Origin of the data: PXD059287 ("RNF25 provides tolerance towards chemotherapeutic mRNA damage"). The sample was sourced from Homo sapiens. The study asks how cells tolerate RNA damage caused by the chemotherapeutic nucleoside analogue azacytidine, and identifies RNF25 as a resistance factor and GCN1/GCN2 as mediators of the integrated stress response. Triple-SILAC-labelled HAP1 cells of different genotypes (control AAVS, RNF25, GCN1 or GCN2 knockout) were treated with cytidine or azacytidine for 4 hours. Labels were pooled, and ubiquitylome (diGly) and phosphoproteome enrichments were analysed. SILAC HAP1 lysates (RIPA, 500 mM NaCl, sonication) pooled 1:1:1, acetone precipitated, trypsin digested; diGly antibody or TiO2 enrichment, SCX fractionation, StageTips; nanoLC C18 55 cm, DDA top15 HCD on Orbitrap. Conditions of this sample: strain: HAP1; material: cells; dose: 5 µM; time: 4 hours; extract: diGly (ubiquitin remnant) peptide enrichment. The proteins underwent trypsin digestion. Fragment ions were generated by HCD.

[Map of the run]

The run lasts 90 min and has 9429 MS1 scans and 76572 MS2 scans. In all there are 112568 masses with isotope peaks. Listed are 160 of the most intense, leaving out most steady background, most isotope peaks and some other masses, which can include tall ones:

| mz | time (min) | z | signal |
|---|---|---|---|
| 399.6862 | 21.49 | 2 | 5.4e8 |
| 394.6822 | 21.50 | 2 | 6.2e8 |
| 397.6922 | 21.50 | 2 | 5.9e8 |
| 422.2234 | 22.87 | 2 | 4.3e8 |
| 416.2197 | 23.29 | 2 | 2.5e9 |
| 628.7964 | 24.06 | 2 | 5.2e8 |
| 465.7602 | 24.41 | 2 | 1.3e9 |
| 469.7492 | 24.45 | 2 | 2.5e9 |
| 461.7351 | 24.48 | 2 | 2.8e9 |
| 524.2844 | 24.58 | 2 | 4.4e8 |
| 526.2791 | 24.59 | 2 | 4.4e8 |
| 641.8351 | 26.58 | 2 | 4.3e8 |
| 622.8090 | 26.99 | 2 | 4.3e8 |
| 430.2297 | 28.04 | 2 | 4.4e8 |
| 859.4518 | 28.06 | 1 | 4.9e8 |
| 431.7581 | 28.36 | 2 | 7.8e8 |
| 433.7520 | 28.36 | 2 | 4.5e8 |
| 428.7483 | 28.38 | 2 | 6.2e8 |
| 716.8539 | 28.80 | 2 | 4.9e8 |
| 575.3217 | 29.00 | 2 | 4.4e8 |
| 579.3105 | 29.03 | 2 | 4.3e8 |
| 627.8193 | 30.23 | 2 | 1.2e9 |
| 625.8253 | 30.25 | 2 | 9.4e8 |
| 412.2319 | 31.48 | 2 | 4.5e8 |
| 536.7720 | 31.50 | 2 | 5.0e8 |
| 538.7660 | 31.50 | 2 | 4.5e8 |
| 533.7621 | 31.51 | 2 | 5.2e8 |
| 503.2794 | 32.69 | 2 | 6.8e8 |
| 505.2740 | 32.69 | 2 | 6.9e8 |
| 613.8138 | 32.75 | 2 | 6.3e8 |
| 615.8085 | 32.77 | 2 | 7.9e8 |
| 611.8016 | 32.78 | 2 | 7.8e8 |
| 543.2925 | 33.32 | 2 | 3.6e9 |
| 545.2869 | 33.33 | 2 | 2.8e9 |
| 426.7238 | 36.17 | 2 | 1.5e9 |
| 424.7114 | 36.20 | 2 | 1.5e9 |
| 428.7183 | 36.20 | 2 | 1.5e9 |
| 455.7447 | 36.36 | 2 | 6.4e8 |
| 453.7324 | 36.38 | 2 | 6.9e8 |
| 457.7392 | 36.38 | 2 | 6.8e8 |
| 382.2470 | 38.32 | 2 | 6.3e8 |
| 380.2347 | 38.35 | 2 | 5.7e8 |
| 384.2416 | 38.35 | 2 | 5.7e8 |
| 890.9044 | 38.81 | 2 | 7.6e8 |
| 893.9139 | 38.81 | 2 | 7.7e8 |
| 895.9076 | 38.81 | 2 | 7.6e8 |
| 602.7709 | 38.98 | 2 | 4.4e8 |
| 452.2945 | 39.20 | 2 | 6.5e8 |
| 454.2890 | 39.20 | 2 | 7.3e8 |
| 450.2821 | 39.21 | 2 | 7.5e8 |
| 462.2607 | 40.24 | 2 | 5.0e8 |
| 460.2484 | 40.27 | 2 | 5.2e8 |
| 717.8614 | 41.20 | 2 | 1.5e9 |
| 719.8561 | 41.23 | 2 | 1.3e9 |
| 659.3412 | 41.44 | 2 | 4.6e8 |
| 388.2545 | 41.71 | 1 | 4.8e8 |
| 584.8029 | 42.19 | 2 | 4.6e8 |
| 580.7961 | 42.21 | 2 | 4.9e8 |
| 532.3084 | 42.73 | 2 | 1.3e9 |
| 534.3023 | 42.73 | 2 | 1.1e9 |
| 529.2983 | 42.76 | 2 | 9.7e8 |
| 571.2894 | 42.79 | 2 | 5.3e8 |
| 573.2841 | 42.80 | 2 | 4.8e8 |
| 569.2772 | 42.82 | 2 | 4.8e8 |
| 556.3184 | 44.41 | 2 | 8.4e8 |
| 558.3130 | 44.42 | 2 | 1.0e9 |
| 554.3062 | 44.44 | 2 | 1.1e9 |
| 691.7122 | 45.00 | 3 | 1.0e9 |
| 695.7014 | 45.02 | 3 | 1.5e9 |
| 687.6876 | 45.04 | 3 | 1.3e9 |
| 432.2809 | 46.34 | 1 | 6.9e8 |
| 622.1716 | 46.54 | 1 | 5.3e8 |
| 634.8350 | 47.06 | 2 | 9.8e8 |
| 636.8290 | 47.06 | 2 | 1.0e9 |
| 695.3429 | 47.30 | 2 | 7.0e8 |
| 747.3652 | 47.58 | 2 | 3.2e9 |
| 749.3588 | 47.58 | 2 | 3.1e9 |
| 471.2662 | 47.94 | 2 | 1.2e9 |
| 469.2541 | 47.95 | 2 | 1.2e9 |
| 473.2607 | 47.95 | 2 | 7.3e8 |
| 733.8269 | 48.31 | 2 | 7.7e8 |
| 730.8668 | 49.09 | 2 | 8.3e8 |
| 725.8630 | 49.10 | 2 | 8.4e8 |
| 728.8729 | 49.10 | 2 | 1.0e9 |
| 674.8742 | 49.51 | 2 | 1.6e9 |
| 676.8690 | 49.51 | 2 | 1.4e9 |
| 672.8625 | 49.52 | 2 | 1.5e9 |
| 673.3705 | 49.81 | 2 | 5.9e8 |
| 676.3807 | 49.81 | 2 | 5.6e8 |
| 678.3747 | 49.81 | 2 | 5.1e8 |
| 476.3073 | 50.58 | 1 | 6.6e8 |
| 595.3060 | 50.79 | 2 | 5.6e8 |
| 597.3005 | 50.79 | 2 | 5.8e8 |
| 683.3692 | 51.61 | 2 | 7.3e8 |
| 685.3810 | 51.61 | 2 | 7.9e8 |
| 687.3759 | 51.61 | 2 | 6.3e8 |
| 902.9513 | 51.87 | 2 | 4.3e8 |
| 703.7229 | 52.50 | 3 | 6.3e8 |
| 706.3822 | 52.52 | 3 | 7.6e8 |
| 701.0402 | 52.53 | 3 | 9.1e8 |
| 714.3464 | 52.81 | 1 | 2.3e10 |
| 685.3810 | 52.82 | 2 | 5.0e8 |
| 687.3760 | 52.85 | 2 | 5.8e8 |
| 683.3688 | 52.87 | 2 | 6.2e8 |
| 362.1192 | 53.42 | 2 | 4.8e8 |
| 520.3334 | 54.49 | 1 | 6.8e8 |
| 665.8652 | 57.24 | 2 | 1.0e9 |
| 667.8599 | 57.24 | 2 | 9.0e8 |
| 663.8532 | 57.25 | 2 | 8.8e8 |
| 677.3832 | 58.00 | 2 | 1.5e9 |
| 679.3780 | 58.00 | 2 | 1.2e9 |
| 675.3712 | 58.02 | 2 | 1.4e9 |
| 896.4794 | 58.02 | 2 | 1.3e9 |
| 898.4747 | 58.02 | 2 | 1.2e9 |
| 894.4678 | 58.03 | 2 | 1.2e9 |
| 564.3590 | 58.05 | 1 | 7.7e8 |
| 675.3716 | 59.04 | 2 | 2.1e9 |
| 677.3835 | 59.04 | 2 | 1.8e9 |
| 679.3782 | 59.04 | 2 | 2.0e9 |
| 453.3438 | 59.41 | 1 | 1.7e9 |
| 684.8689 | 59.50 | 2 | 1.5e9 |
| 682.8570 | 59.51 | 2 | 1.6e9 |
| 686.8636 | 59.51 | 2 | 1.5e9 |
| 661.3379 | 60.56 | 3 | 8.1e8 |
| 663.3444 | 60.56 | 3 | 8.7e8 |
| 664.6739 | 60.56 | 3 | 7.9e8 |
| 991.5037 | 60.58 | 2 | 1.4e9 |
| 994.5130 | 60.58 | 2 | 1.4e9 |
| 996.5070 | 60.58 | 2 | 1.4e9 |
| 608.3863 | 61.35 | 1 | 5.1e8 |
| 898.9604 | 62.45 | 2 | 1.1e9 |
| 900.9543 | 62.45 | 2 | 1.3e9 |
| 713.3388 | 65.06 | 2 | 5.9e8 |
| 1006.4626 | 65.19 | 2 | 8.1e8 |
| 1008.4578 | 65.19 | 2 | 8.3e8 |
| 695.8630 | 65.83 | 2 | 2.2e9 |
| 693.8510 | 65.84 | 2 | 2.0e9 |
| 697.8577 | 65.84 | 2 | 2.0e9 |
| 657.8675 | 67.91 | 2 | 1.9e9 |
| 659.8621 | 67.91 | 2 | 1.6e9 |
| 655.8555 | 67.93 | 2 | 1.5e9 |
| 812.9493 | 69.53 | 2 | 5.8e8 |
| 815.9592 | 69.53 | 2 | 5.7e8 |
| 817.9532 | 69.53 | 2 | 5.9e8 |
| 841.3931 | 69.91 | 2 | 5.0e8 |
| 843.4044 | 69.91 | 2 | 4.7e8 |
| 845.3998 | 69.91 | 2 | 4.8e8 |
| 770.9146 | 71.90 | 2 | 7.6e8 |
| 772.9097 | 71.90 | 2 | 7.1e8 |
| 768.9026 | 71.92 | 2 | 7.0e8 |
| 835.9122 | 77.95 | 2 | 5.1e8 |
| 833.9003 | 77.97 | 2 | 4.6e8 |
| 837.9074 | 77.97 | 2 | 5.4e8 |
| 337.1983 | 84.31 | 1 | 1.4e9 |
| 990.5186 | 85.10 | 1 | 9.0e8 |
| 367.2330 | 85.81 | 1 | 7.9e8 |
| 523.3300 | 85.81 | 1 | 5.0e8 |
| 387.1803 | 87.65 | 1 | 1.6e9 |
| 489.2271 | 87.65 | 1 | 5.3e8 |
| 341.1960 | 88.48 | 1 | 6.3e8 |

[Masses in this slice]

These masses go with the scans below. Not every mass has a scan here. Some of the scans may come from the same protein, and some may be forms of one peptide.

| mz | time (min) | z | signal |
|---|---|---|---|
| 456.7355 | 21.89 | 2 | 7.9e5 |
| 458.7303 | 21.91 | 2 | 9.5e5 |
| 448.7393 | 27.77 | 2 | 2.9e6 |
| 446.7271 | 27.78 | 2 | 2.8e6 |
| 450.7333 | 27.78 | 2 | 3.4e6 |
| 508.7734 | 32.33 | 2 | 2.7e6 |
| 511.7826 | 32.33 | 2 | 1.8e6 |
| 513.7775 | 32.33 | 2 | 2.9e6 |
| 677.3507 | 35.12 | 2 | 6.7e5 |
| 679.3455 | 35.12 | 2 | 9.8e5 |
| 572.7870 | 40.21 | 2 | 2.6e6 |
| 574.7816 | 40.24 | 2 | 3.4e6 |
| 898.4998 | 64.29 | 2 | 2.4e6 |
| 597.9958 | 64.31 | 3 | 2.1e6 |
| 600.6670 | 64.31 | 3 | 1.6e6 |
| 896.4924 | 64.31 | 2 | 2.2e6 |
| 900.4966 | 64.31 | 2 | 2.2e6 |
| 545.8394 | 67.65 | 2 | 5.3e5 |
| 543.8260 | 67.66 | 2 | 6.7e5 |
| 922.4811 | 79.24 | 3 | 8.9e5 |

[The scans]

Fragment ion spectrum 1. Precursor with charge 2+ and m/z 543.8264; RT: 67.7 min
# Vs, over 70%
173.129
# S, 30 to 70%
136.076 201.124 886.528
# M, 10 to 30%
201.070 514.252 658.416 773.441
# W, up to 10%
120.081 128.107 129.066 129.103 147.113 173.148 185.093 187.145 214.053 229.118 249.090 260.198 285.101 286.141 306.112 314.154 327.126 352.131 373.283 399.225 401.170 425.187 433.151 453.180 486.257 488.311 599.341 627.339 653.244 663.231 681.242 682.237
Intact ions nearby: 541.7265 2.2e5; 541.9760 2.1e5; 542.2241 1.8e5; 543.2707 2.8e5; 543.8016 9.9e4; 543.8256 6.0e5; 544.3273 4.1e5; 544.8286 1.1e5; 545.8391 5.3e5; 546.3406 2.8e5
Annotation:
m/z 129.103: y(1)-H2O
m/z 147.113: y(1)
m/z 173.129: a(2)
m/z 201.124: b(2)
m/z 229.118: int. ID
m/z 260.198: y(2)
m/z 286.141: int. IDG
m/z 373.283: y(3)
m/z 399.225: int. IDGL
m/z 401.170: int. DGLD
m/z 486.257: b(5)
m/z 488.311: y(4)
m/z 599.341: b(6)
m/z 658.416: y(6)
m/z 773.441: y(7)
m/z 886.528: y(8)
Peptide matches:
* TVIDGLDLLK	0.99
Source protein: Nonsense-mediated mRNA decay factor SMG5 (SMG5, Q9UPR3)

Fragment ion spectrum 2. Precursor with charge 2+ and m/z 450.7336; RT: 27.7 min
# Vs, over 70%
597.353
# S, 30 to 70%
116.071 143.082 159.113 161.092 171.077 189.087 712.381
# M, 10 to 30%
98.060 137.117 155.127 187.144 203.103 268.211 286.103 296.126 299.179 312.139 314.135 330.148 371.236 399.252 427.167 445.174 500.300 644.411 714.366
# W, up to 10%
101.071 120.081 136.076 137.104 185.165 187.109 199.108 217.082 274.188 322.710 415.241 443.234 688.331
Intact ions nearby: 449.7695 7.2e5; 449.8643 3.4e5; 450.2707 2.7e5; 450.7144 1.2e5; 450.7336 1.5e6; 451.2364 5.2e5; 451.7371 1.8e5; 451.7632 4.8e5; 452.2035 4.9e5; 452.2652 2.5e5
Annotation:
m/z 137.117: y(1)-H2O
m/z 155.127: y(1)
m/z 161.092: a(2)
m/z 171.077: b(2)-H2O
m/z 189.087: b(2)
m/z 199.108: int. PT
m/z 217.082: int. TD
m/z 268.211: y(2)
m/z 286.103: b(3)-H2O
m/z 296.126: int. TDP-H2O
m/z 299.179: y(5)++
m/z 312.139: int. PTM-H2O
m/z 314.135: int. TDP
m/z 330.148: int. PTM
m/z 399.252: y(3)
m/z 443.234: int. PTMI
m/z 445.174: int. DPTM
m/z 500.300: y(4)
m/z 597.353: y(5)
m/z 712.381: y(6)
Peptide matches:
* STDPTMIK[+8.0142]	0.99
Source protein: AP-3 complex subunit beta-1 (AP3B1, O00203)

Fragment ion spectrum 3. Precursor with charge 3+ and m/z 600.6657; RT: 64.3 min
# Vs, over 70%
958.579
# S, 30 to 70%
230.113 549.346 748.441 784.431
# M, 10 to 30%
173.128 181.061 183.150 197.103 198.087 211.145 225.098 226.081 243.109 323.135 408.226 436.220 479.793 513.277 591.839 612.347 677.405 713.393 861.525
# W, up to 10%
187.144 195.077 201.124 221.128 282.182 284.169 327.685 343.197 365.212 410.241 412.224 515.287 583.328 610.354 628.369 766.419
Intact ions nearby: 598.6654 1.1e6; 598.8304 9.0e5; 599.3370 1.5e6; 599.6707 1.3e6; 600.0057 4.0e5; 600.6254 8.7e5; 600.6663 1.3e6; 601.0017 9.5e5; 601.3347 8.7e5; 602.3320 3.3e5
Annotation:
m/z 230.113: b(2)
m/z 284.169: y(2)
m/z 343.197: b(3)
m/z 412.224: y(3)
m/z 513.277: y(4)
m/z 515.287: b(5)
m/z 610.354: b(6)-H2O
m/z 612.347: y(5)
m/z 628.369: b(6)
m/z 713.393: y(6)
m/z 766.419: y(7)-H2O
m/z 784.431: y(7)
Peptide matches:
* TQLATLTSSLATVTQEK[+8.0142]	0.99
Source protein: GRIP and coiled-coil domain-containing protein 1 (GCC1, Q96CN9)

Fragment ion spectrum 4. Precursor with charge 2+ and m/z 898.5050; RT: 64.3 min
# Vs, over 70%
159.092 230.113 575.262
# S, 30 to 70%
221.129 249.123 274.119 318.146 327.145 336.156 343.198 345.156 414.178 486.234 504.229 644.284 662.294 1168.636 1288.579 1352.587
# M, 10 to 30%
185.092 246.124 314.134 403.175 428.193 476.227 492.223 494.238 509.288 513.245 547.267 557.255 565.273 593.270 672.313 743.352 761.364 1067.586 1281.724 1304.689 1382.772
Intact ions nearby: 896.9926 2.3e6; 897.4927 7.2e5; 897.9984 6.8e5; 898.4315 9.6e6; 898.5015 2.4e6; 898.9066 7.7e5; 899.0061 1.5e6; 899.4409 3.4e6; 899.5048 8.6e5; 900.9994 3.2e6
Compared with scan 3, the neutral mass is about 3.98 Da lighter. Shared peaks include scan 3's b(2) and b(3). Moved by the same mass: scan 3's y(4) to 509.288.
Annotation:
m/z 230.113: b(2)
m/z 343.198: b(3)
m/z 509.288: y(4)
m/z 1067.586: y(10)
m/z 1168.636: y(11)
m/z 1281.724: y(12)
m/z 1382.772: y(13)
Peptide matches:
* TQLATLTSSLATVTQEK[+4.0251]	0.90
Source protein: GRIP and coiled-coil domain-containing protein 1 (GCC1, Q96CN9)

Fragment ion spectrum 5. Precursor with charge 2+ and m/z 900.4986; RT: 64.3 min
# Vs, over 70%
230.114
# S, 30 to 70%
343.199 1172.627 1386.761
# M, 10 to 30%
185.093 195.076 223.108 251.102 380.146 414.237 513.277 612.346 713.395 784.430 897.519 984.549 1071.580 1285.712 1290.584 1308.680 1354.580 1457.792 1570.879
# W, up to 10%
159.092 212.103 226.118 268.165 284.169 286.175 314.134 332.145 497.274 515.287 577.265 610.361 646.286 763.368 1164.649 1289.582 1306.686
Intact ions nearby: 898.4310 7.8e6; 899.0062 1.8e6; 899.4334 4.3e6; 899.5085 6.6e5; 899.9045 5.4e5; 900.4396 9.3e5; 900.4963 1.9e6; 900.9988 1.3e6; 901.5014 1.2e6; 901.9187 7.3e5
The same neutral mass as scan 3, in a different charge state and at about the same time. Shared peaks include scan 3's b(2), b(3), b(5), y(2), y(4), y(5), y(6) and y(7).
Annotation:
m/z 212.103: b(2)-H2O
m/z 230.114: b(2)
m/z 268.165: int. LAT-H2O
m/z 284.169: y(2)
m/z 286.175: int. LAT
m/z 343.199: b(3)
m/z 414.237: b(4)
m/z 497.274: b(5)-H2O
m/z 513.277: y(4)
m/z 515.287: b(5)
m/z 610.361: b(6)-H2O
m/z 612.346: y(5)
m/z 713.395: y(6)
m/z 784.430: y(7)
m/z 897.519: y(8)
m/z 984.549: y(9)
m/z 1071.580: y(10)
m/z 1172.627: y(11)
m/z 1285.712: y(12)
m/z 1386.761: y(13)
m/z 1457.792: y(14)
m/z 1570.879: y(15)
Peptide matches:
* TQLATLTSSLATVTQEK[+8.0142]	0.99
Source protein: GRIP and coiled-coil domain-containing protein 1 (GCC1, Q96CN9)

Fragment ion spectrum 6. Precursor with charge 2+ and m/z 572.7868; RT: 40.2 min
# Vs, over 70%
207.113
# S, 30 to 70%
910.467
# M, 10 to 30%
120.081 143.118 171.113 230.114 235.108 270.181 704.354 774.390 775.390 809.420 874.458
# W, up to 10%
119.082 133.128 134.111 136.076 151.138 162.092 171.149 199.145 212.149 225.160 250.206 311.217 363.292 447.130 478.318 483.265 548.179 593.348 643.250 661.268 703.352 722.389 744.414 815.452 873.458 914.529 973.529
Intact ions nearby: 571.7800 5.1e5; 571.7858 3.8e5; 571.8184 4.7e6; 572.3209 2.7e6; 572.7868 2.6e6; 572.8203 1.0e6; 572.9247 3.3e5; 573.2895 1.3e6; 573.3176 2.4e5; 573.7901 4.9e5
Annotation:
m/z 120.081: immonium F
m/z 133.128: y(1)-H2O
m/z 134.111: y(1)-NH3
m/z 151.138: y(1)
m/z 207.113: a(2)
m/z 235.108: b(2)
m/z 250.206: y(2)
m/z 363.292: y(3)
m/z 478.318: y(4)
m/z 593.348: y(5)
m/z 722.389: y(6)
m/z 809.420: y(7)
m/z 910.467: y(8)
Peptide matches:
* SFTSEDDLVK[+4.0251]	0.99
Source protein: AP-3 complex subunit beta-1 (AP3B1, O00203)

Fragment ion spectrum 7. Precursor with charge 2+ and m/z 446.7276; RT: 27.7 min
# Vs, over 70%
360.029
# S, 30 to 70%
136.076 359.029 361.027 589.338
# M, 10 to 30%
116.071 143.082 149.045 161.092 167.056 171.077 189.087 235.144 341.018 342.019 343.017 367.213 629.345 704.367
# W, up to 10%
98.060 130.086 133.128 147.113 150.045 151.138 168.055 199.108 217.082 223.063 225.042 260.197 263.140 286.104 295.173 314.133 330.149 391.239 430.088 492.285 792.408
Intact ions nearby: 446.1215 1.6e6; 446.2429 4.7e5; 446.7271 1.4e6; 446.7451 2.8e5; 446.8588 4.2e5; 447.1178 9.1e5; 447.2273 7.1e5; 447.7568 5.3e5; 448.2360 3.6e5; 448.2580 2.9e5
Against scan 2, the neutral mass is about 8.01 Da lighter. Recurring here: that scan's b(2). Moved by the same mass: that scan's y(1) to 147.113, y(2) to 260.197, y(3) to 391.239, y(4) to 492.285, y(5) to 589.338.
Annotation:
m/z 130.086: y(1)-NH3
m/z 147.113: y(1)
m/z 161.092: a(2)
m/z 171.077: b(2)-H2O
m/z 189.087: b(2)
m/z 260.197: y(2)
m/z 286.104: b(3)-H2O
m/z 295.173: y(5)++
m/z 314.133: int. TDP
m/z 330.149: int. PTM
m/z 391.239: y(3)
m/z 492.285: y(4)
m/z 589.338: y(5)
m/z 704.367: y(6)
Peptide matches:
* STDPTMIK	0.99
Source protein: AP-3 complex subunit beta-1 (AP3B1, O00203)

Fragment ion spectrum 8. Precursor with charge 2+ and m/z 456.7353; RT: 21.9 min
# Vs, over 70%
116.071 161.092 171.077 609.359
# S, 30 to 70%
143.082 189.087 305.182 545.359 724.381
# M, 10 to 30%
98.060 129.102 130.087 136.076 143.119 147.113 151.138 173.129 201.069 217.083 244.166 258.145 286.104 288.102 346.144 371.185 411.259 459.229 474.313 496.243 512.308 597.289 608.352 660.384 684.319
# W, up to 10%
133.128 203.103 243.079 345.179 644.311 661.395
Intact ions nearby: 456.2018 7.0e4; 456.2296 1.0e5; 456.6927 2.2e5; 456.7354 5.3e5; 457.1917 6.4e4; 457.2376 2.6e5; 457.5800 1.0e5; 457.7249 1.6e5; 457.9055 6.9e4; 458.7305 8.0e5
Compared with scan 7, the neutral mass is about 20.02 Da heavier. Shared peaks include that scan's b(2). Shifted by that mass, divided by the ion's charge: scan 7's y(3) to 411.259, y(4) to 512.308, y(5) to 609.359, y(5)++ to 305.182, y(6) to 724.381.
Annotation:
m/z 133.128: y(1)-H2O
m/z 151.138: y(1)
m/z 161.092: a(2)
m/z 171.077: b(2)-H2O
m/z 189.087: b(2)
m/z 217.083: int. TD
m/z 286.104: b(3)-H2O
m/z 305.182: y(5)++
m/z 346.144: int. PTM[+15.9949]
m/z 411.259: y(3)
m/z 459.229: int. PTM[+15.9949]I
m/z 512.308: y(4)
m/z 545.359: y(5)-CH4SO
m/z 609.359: y(5)
m/z 660.384: y(6)-CH4SO
m/z 724.381: y(6)
Peptide matches:
* STDPTM[+15.9949]IK[+4.0251]	0.99
Source protein: AP-3 complex subunit beta-1 (AP3B1, O00203)

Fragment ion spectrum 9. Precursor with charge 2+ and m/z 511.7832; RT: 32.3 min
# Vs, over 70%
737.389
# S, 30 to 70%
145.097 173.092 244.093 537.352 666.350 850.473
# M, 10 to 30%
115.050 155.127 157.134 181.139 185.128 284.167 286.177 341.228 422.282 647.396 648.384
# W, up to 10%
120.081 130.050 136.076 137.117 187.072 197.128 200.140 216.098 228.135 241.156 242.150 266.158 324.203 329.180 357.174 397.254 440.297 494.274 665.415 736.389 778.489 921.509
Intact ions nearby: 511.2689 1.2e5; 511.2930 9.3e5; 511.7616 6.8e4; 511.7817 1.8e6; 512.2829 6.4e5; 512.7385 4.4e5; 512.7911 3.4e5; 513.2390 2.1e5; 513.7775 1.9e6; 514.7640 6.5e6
Annotation:
m/z 145.097: a(2)
m/z 157.134: int. AL-CO
m/z 173.092: b(2)
m/z 181.139: y(1)
m/z 185.128: int. AL
m/z 216.098: int. DQ-CO
m/z 242.150: int. QL
m/z 244.093: int. DQ
m/z 286.177: b(3)
m/z 357.174: int. DQL
m/z 422.282: y(3)
m/z 666.350: y(5)
m/z 737.389: y(6)
m/z 850.473: y(7)
m/z 921.509: y(8)
Peptide matches:
* TALAEDQLR[+6.0201]	0.99
Source protein: GRIP and coiled-coil domain-containing protein 1 (GCC1, Q96CN9)

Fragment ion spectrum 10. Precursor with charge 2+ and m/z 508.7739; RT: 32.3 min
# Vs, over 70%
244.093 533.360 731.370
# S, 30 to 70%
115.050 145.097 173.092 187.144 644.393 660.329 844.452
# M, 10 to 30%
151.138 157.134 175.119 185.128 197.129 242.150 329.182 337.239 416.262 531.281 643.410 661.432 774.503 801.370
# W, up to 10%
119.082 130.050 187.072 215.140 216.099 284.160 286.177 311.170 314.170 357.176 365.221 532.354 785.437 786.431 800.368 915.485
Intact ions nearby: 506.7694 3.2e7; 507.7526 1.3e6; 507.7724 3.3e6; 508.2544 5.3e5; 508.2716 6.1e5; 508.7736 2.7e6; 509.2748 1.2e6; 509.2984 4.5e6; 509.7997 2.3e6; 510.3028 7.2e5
Relative to scan 9, the neutral mass is about 6.02 Da lighter. Recurring here: scan 9's b(2) and b(3). Shifted by that mass: scan 9's y(1) to 175.119, y(3) to 416.262, y(5) to 660.329, y(6) to 731.370, y(7) to 844.452.
Annotation:
m/z 145.097: a(2)
m/z 173.092: b(2)
m/z 175.119: y(1)
m/z 286.177: b(3)
m/z 314.170: int. LAE
m/z 357.176: int. DQL
m/z 416.262: y(3)
m/z 531.281: y(4)
m/z 660.329: y(5)
m/z 731.370: y(6)
m/z 844.452: y(7)
m/z 915.485: y(8)
Peptide matches:
* TALAEDQLR	0.99
Source protein: GRIP and coiled-coil domain-containing protein 1 (GCC1, Q96CN9)

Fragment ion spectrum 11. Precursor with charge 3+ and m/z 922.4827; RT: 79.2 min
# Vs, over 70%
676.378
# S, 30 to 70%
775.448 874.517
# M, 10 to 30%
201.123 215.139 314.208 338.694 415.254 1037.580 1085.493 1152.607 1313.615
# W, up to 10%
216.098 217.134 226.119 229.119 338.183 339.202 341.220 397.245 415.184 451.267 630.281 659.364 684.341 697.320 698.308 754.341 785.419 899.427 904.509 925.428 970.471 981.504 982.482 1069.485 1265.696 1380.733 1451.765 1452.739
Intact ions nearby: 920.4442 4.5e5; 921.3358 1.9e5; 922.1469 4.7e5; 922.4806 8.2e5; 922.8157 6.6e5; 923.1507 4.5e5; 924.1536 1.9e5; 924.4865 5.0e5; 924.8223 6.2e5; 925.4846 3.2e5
Annotation: none
Peptide matches: no peptide assigned

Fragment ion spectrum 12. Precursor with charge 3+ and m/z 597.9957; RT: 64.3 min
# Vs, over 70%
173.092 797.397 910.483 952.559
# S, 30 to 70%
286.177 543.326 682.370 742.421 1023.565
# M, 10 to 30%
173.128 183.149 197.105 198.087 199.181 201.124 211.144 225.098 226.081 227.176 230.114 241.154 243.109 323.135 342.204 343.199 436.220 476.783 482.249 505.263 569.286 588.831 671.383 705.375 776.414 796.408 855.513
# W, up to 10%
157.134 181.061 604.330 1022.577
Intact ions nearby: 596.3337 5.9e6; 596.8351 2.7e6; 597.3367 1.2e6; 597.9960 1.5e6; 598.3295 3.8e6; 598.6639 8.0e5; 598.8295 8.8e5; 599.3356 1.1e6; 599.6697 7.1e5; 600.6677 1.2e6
Against scan 4, the neutral mass is about 4.03 Da lighter. Recurring here: that scan's b(2) and b(3). Shifted by that mass: that scan's y(4) to 505.263.
Annotation:
m/z 230.114: b(2)
m/z 343.199: b(3)
m/z 505.263: y(4)
m/z 604.330: y(5)
m/z 705.375: y(6)
m/z 776.414: y(7)
Peptide matches:
* TQLATLTSSLATVTQEK	0.90
Source protein: GRIP and coiled-coil domain-containing protein 1 (GCC1, Q96CN9)

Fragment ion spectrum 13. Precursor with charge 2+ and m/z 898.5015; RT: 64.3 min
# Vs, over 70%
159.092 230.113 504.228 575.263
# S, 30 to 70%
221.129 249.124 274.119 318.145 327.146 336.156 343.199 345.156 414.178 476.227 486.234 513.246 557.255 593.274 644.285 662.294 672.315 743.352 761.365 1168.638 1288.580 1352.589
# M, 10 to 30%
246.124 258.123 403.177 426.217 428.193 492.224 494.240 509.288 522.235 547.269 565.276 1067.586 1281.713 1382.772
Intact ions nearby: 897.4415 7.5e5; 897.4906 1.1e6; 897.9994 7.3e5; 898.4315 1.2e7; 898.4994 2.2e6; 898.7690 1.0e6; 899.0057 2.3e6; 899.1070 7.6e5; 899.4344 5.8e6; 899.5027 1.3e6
Same precursor as scan 4 and at about the same time. The peaks in common include scan 4's b(2), b(3), y(4), y(10), y(11), y(12) and y(13).
Annotation:
m/z 230.113: b(2)
m/z 343.199: b(3)
m/z 509.288: y(4)
m/z 1067.586: y(10)
m/z 1168.638: y(11)
m/z 1281.713: y(12)
m/z 1382.772: y(13)
Peptide matches:
* TQLATLTSSLATVTQEK[+4.0251]	0.90
Source protein: GRIP and coiled-coil domain-containing protein 1 (GCC1, Q96CN9)

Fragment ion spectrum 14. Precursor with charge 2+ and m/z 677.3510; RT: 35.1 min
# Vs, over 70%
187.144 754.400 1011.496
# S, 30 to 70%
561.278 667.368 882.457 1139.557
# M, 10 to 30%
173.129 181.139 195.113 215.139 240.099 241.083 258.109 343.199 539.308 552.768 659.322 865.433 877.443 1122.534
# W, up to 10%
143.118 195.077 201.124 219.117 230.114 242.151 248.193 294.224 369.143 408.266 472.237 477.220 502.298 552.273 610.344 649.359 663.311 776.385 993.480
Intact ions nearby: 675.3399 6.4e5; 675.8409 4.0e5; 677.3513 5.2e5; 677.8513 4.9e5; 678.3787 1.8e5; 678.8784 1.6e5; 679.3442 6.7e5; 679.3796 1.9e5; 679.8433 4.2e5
Annotation:
m/z 181.139: y(1)
m/z 187.144: a(2)
m/z 215.139: b(2)
m/z 230.114: int. QE-CO
m/z 240.099: int. QE-H2O
m/z 242.151: int. LQ
m/z 258.109: int. QE
m/z 294.224: y(2)
m/z 343.199: b(3)
m/z 408.266: y(3)
m/z 472.237: b(4)
m/z 539.308: y(4)
m/z 561.278: y(10)-H2O++
m/z 610.344: y(5)
m/z 667.368: y(6)
m/z 754.400: y(7)
m/z 865.433: y(8)-NH3
m/z 882.457: y(8)
m/z 993.480: y(9)-H2O
m/z 1011.496: y(9)
m/z 1122.534: y(10)-NH3
m/z 1139.557: y(10)
Peptide matches:
* TLQEQSGAMNIR[+6.0201]	0.99
Source protein: Vacuolar protein sorting-associated protein 52 homolog (VPS52, Q8N1B4)

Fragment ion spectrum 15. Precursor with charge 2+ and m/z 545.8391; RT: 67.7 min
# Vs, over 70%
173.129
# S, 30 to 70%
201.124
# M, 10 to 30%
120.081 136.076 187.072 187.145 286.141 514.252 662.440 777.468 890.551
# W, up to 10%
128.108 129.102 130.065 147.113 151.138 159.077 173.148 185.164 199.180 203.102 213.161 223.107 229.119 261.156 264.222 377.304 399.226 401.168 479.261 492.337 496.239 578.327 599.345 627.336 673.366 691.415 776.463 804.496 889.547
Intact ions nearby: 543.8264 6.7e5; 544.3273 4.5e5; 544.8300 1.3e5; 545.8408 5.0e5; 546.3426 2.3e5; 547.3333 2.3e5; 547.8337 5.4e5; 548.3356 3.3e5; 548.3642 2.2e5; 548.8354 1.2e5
Against scan 1, the neutral mass is about 4.03 Da heavier. The peaks in common include scan 1's b(2) and b(6). Shifted by that mass: that scan's y(1) to 151.138, y(2) to 264.222, y(3) to 377.304, y(4) to 492.337, y(6) to 662.440.
Annotation:
m/z 151.138: y(1)
m/z 173.129: a(2)
m/z 185.164: int. VI-CO
m/z 201.124: b(2)
m/z 213.161: int. VI
m/z 229.119: int. ID
m/z 264.222: y(2)
m/z 286.141: int. IDG
m/z 377.304: y(3)
m/z 399.226: int. IDGL
m/z 401.168: int. DGLD
m/z 492.337: y(4)
m/z 599.345: b(6)
m/z 662.440: y(6)
m/z 777.468: y(7)
m/z 890.551: y(8)
Peptide matches:
* TVIDGLDLLK[+4.0251]	0.99
Source protein: Nonsense-mediated mRNA decay factor SMG5 (SMG5, Q9UPR3)

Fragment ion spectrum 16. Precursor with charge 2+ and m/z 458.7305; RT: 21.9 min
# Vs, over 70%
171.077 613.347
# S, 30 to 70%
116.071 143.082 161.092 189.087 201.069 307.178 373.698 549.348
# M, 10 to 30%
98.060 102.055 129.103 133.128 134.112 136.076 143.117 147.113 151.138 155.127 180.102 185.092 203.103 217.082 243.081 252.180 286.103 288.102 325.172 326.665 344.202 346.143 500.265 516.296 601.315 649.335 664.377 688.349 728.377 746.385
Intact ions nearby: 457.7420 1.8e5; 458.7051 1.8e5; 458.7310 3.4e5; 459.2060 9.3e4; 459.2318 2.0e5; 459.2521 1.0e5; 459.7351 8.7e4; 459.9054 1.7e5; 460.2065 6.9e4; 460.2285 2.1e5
Relative to scan 2, the neutral mass is about 15.99 Da heavier. Recurring here: scan 2's b(2) and y(1). Moved by the same mass, divided by the ion's charge: that scan's y(4) to 516.296, y(5) to 613.347, y(5)++ to 307.178, y(6) to 728.377.
Annotation:
m/z 155.127: y(1)
m/z 161.092: a(2)
m/z 171.077: b(2)-H2O
m/z 189.087: b(2)
m/z 286.103: b(3)-H2O
m/z 307.178: y(5)++
m/z 346.143: int. PTM[+15.9949]
m/z 516.296: y(4)
m/z 549.348: y(5)-CH4SO
m/z 613.347: y(5)
m/z 664.377: y(6)-CH4SO
m/z 728.377: y(6)
Peptide matches:
* STDPTM[+15.9949]IK[+8.0142]	0.98
Source protein: AP-3 complex subunit beta-1 (AP3B1, O00203)

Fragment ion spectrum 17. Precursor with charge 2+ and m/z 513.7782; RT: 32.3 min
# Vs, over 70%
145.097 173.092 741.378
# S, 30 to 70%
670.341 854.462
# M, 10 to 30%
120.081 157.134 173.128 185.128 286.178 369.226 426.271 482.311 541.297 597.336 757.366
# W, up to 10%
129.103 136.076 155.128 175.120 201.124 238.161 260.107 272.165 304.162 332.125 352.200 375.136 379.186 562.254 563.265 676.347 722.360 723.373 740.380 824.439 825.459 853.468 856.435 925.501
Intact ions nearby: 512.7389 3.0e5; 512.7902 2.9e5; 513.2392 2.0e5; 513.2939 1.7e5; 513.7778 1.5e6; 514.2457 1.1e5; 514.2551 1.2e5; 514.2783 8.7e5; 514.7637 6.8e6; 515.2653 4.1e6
Against scan 10, the neutral mass is about 10.01 Da heavier. Recurring here: scan 10's b(2) and b(3). Moved by the same mass: scan 10's y(1) to 185.128, y(3) to 426.271, y(4) to 541.297, y(5) to 670.341, y(6) to 741.378.
Annotation:
m/z 145.097: a(2)
m/z 173.092: b(2)
m/z 185.128: y(1)
m/z 286.178: b(3)
m/z 426.271: y(3)
m/z 541.297: y(4)
m/z 670.341: y(5)
m/z 723.373: y(6)-H2O
m/z 741.378: y(6)
m/z 854.462: y(7)
m/z 925.501: y(8)
Peptide matches:
* TALAEDQLR[+10.0083]	0.99
Source protein: GRIP and coiled-coil domain-containing protein 1 (GCC1, Q96CN9)

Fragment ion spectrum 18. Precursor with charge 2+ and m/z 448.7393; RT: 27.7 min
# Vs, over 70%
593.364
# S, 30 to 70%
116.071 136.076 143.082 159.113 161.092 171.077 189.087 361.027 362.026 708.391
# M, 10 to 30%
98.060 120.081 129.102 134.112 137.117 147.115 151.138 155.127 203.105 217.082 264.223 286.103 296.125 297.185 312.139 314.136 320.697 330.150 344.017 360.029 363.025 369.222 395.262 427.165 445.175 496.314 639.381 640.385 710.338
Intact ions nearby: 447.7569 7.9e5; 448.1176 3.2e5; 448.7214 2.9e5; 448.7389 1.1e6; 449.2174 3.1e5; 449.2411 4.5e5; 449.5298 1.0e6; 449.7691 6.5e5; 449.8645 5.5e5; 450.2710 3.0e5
Relative to scan 7, this peptide measures about 4.02 Da heavier. Recurring here: scan 7's b(2). Moved by the same mass: that scan's y(1) to 151.138, y(2) to 264.223, y(3) to 395.262, y(4) to 496.314, y(5) to 593.364.
Annotation:
m/z 134.112: y(1)-NH3
m/z 151.138: y(1)
m/z 161.092: a(2)
m/z 171.077: b(2)-H2O
m/z 189.087: b(2)
m/z 217.082: int. TD
m/z 264.223: y(2)
m/z 286.103: b(3)-H2O
m/z 296.125: int. TDP-H2O
m/z 297.185: y(5)++
m/z 312.139: int. PTM-H2O
m/z 314.136: int. TDP
m/z 330.150: int. PTM
m/z 395.262: y(3)
m/z 445.175: int. DPTM
m/z 496.314: y(4)
m/z 593.364: y(5)
m/z 708.391: y(6)
Peptide matches:
* STDPTMIK[+4.0251]	0.99
Source protein: AP-3 complex subunit beta-1 (AP3B1, O00203)

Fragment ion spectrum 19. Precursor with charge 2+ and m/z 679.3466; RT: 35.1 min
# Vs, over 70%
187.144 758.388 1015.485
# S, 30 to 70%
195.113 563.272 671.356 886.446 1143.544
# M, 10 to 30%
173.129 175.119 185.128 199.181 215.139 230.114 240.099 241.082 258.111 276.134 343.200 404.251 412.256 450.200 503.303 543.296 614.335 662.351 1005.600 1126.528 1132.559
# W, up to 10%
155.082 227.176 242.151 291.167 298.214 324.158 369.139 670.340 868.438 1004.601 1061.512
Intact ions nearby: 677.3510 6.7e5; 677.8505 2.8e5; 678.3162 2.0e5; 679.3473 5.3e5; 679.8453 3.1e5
Against scan 14, this peptide measures about 3.99 Da heavier. Recurring here: scan 14's b(2) and b(3). Moved by the same mass: that scan's y(1) to 185.128, y(2) to 298.214, y(3) to 412.256, y(4) to 543.296, y(5) to 614.335.
Annotation:
m/z 185.128: y(1)
m/z 187.144: a(2)
m/z 215.139: b(2)
m/z 230.114: int. QE-CO
m/z 240.099: int. QE-H2O
m/z 242.151: int. LQ
m/z 258.111: int. QE
m/z 298.214: y(2)
m/z 343.200: b(3)
m/z 412.256: y(3)
m/z 543.296: y(4)
m/z 563.272: y(10)-H2O++
m/z 614.335: y(5)
m/z 670.340: p-H2O++
m/z 671.356: y(6)
m/z 758.388: y(7)
m/z 868.438: y(8)-H2O
m/z 886.446: y(8)
m/z 1015.485: y(9)
m/z 1126.528: y(10)-NH3
m/z 1143.544: y(10)
Peptide matches:
* TLQEQSGAMNIR[+10.0083]	0.99
Source protein: Vacuolar protein sorting-associated protein 52 homolog (VPS52, Q8N1B4)

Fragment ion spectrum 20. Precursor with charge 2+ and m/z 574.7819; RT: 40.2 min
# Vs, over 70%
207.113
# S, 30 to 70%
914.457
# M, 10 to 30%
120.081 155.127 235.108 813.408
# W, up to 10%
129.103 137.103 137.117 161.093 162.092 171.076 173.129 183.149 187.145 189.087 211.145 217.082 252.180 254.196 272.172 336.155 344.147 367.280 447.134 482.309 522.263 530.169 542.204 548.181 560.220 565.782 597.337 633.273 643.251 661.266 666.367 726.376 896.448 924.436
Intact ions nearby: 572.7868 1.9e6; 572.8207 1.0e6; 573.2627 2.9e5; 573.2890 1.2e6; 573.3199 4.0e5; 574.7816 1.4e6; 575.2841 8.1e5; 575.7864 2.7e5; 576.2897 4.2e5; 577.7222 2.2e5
Against scan 6, the neutral mass is about 3.99 Da heavier. The peaks in common include that scan's b(2). Shifted by that mass: that scan's y(1) to 155.127, y(2) to 254.196, y(3) to 367.280, y(4) to 482.309, y(5) to 597.337.
Annotation:
m/z 120.081: immonium F
m/z 137.117: y(1)-H2O
m/z 155.127: y(1)
m/z 161.093: int. TS-CO
m/z 171.076: int. TS-H2O
m/z 189.087: int. TS
m/z 207.113: a(2)
m/z 217.082: int. SE
m/z 235.108: b(2)
m/z 254.196: y(2)
m/z 336.155: b(3)
m/z 344.147: int. DDL
m/z 367.280: y(3)
m/z 447.134: int. SEDD
m/z 482.309: y(4)
m/z 522.263: y(9)-H2O++
m/z 565.782: p-H2O++
m/z 597.337: y(5)
m/z 726.376: y(6)
m/z 813.408: y(7)
m/z 896.448: y(8)-H2O
m/z 914.457: y(8)
Peptide matches:
* SFTSEDDLVK[+8.0142]	0.99
Source protein: AP-3 complex subunit beta-1 (AP3B1, O00203)

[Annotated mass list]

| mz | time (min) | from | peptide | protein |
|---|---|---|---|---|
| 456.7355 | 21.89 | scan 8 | STDPTM[+15.9949]IK[+4.0251] | AP3B1 |
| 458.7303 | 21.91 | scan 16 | STDPTM[+15.9949]IK[+8.0142] | AP3B1 |
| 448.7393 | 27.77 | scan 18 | STDPTMIK[+4.0251] | AP3B1 |
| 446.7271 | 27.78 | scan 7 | STDPTMIK | AP3B1 |
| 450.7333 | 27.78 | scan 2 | STDPTMIK[+8.0142] | AP3B1 |
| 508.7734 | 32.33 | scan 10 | TALAEDQLR | GCC1 |
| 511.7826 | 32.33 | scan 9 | TALAEDQLR[+6.0201] | GCC1 |
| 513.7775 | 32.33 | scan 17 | TALAEDQLR[+10.0083] | GCC1 |
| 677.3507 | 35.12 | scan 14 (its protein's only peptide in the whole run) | TLQEQSGAMNIR[+6.0201] | VPS52 (rests on one peptide) |
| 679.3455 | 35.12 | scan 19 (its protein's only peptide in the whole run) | TLQEQSGAMNIR[+10.0083] | VPS52 (rests on one peptide) |
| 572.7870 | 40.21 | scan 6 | SFTSEDDLVK[+4.0251] | AP3B1 |
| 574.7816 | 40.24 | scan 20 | SFTSEDDLVK[+8.0142] | AP3B1 |
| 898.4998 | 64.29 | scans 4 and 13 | TQLATLTSSLATVTQEK[+4.0251] | GCC1 |
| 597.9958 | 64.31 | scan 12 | TQLATLTSSLATVTQEK | GCC1 |
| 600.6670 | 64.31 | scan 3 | TQLATLTSSLATVTQEK[+8.0142] | GCC1 |
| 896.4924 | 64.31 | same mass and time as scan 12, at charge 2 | TQLATLTSSLATVTQEK | GCC1 |
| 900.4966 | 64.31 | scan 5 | TQLATLTSSLATVTQEK[+8.0142] | GCC1 |
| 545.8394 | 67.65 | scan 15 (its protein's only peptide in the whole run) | TVIDGLDLLK[+4.0251] | SMG5 (rests on one peptide) |
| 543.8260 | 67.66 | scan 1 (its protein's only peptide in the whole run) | TVIDGLDLLK | SMG5 (rests on one peptide) |
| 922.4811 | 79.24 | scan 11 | unknown | - |

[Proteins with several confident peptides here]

- Scans 2, 6, 7, 8, 16, 18 and 20: 2 peptides of AP-3 complex subunit beta-1 (AP3B1, O00203). These scans cover residues 379-386 and 524-533 of its 1094 residues.
- Scans 3, 4, 5, 9, 10, 12, 13 and 17: 2 peptides of GRIP and coiled-coil domain-containing protein 1 (GCC1, Q96CN9). These scans cover residues 163-179 and 345-353 of its 775 residues.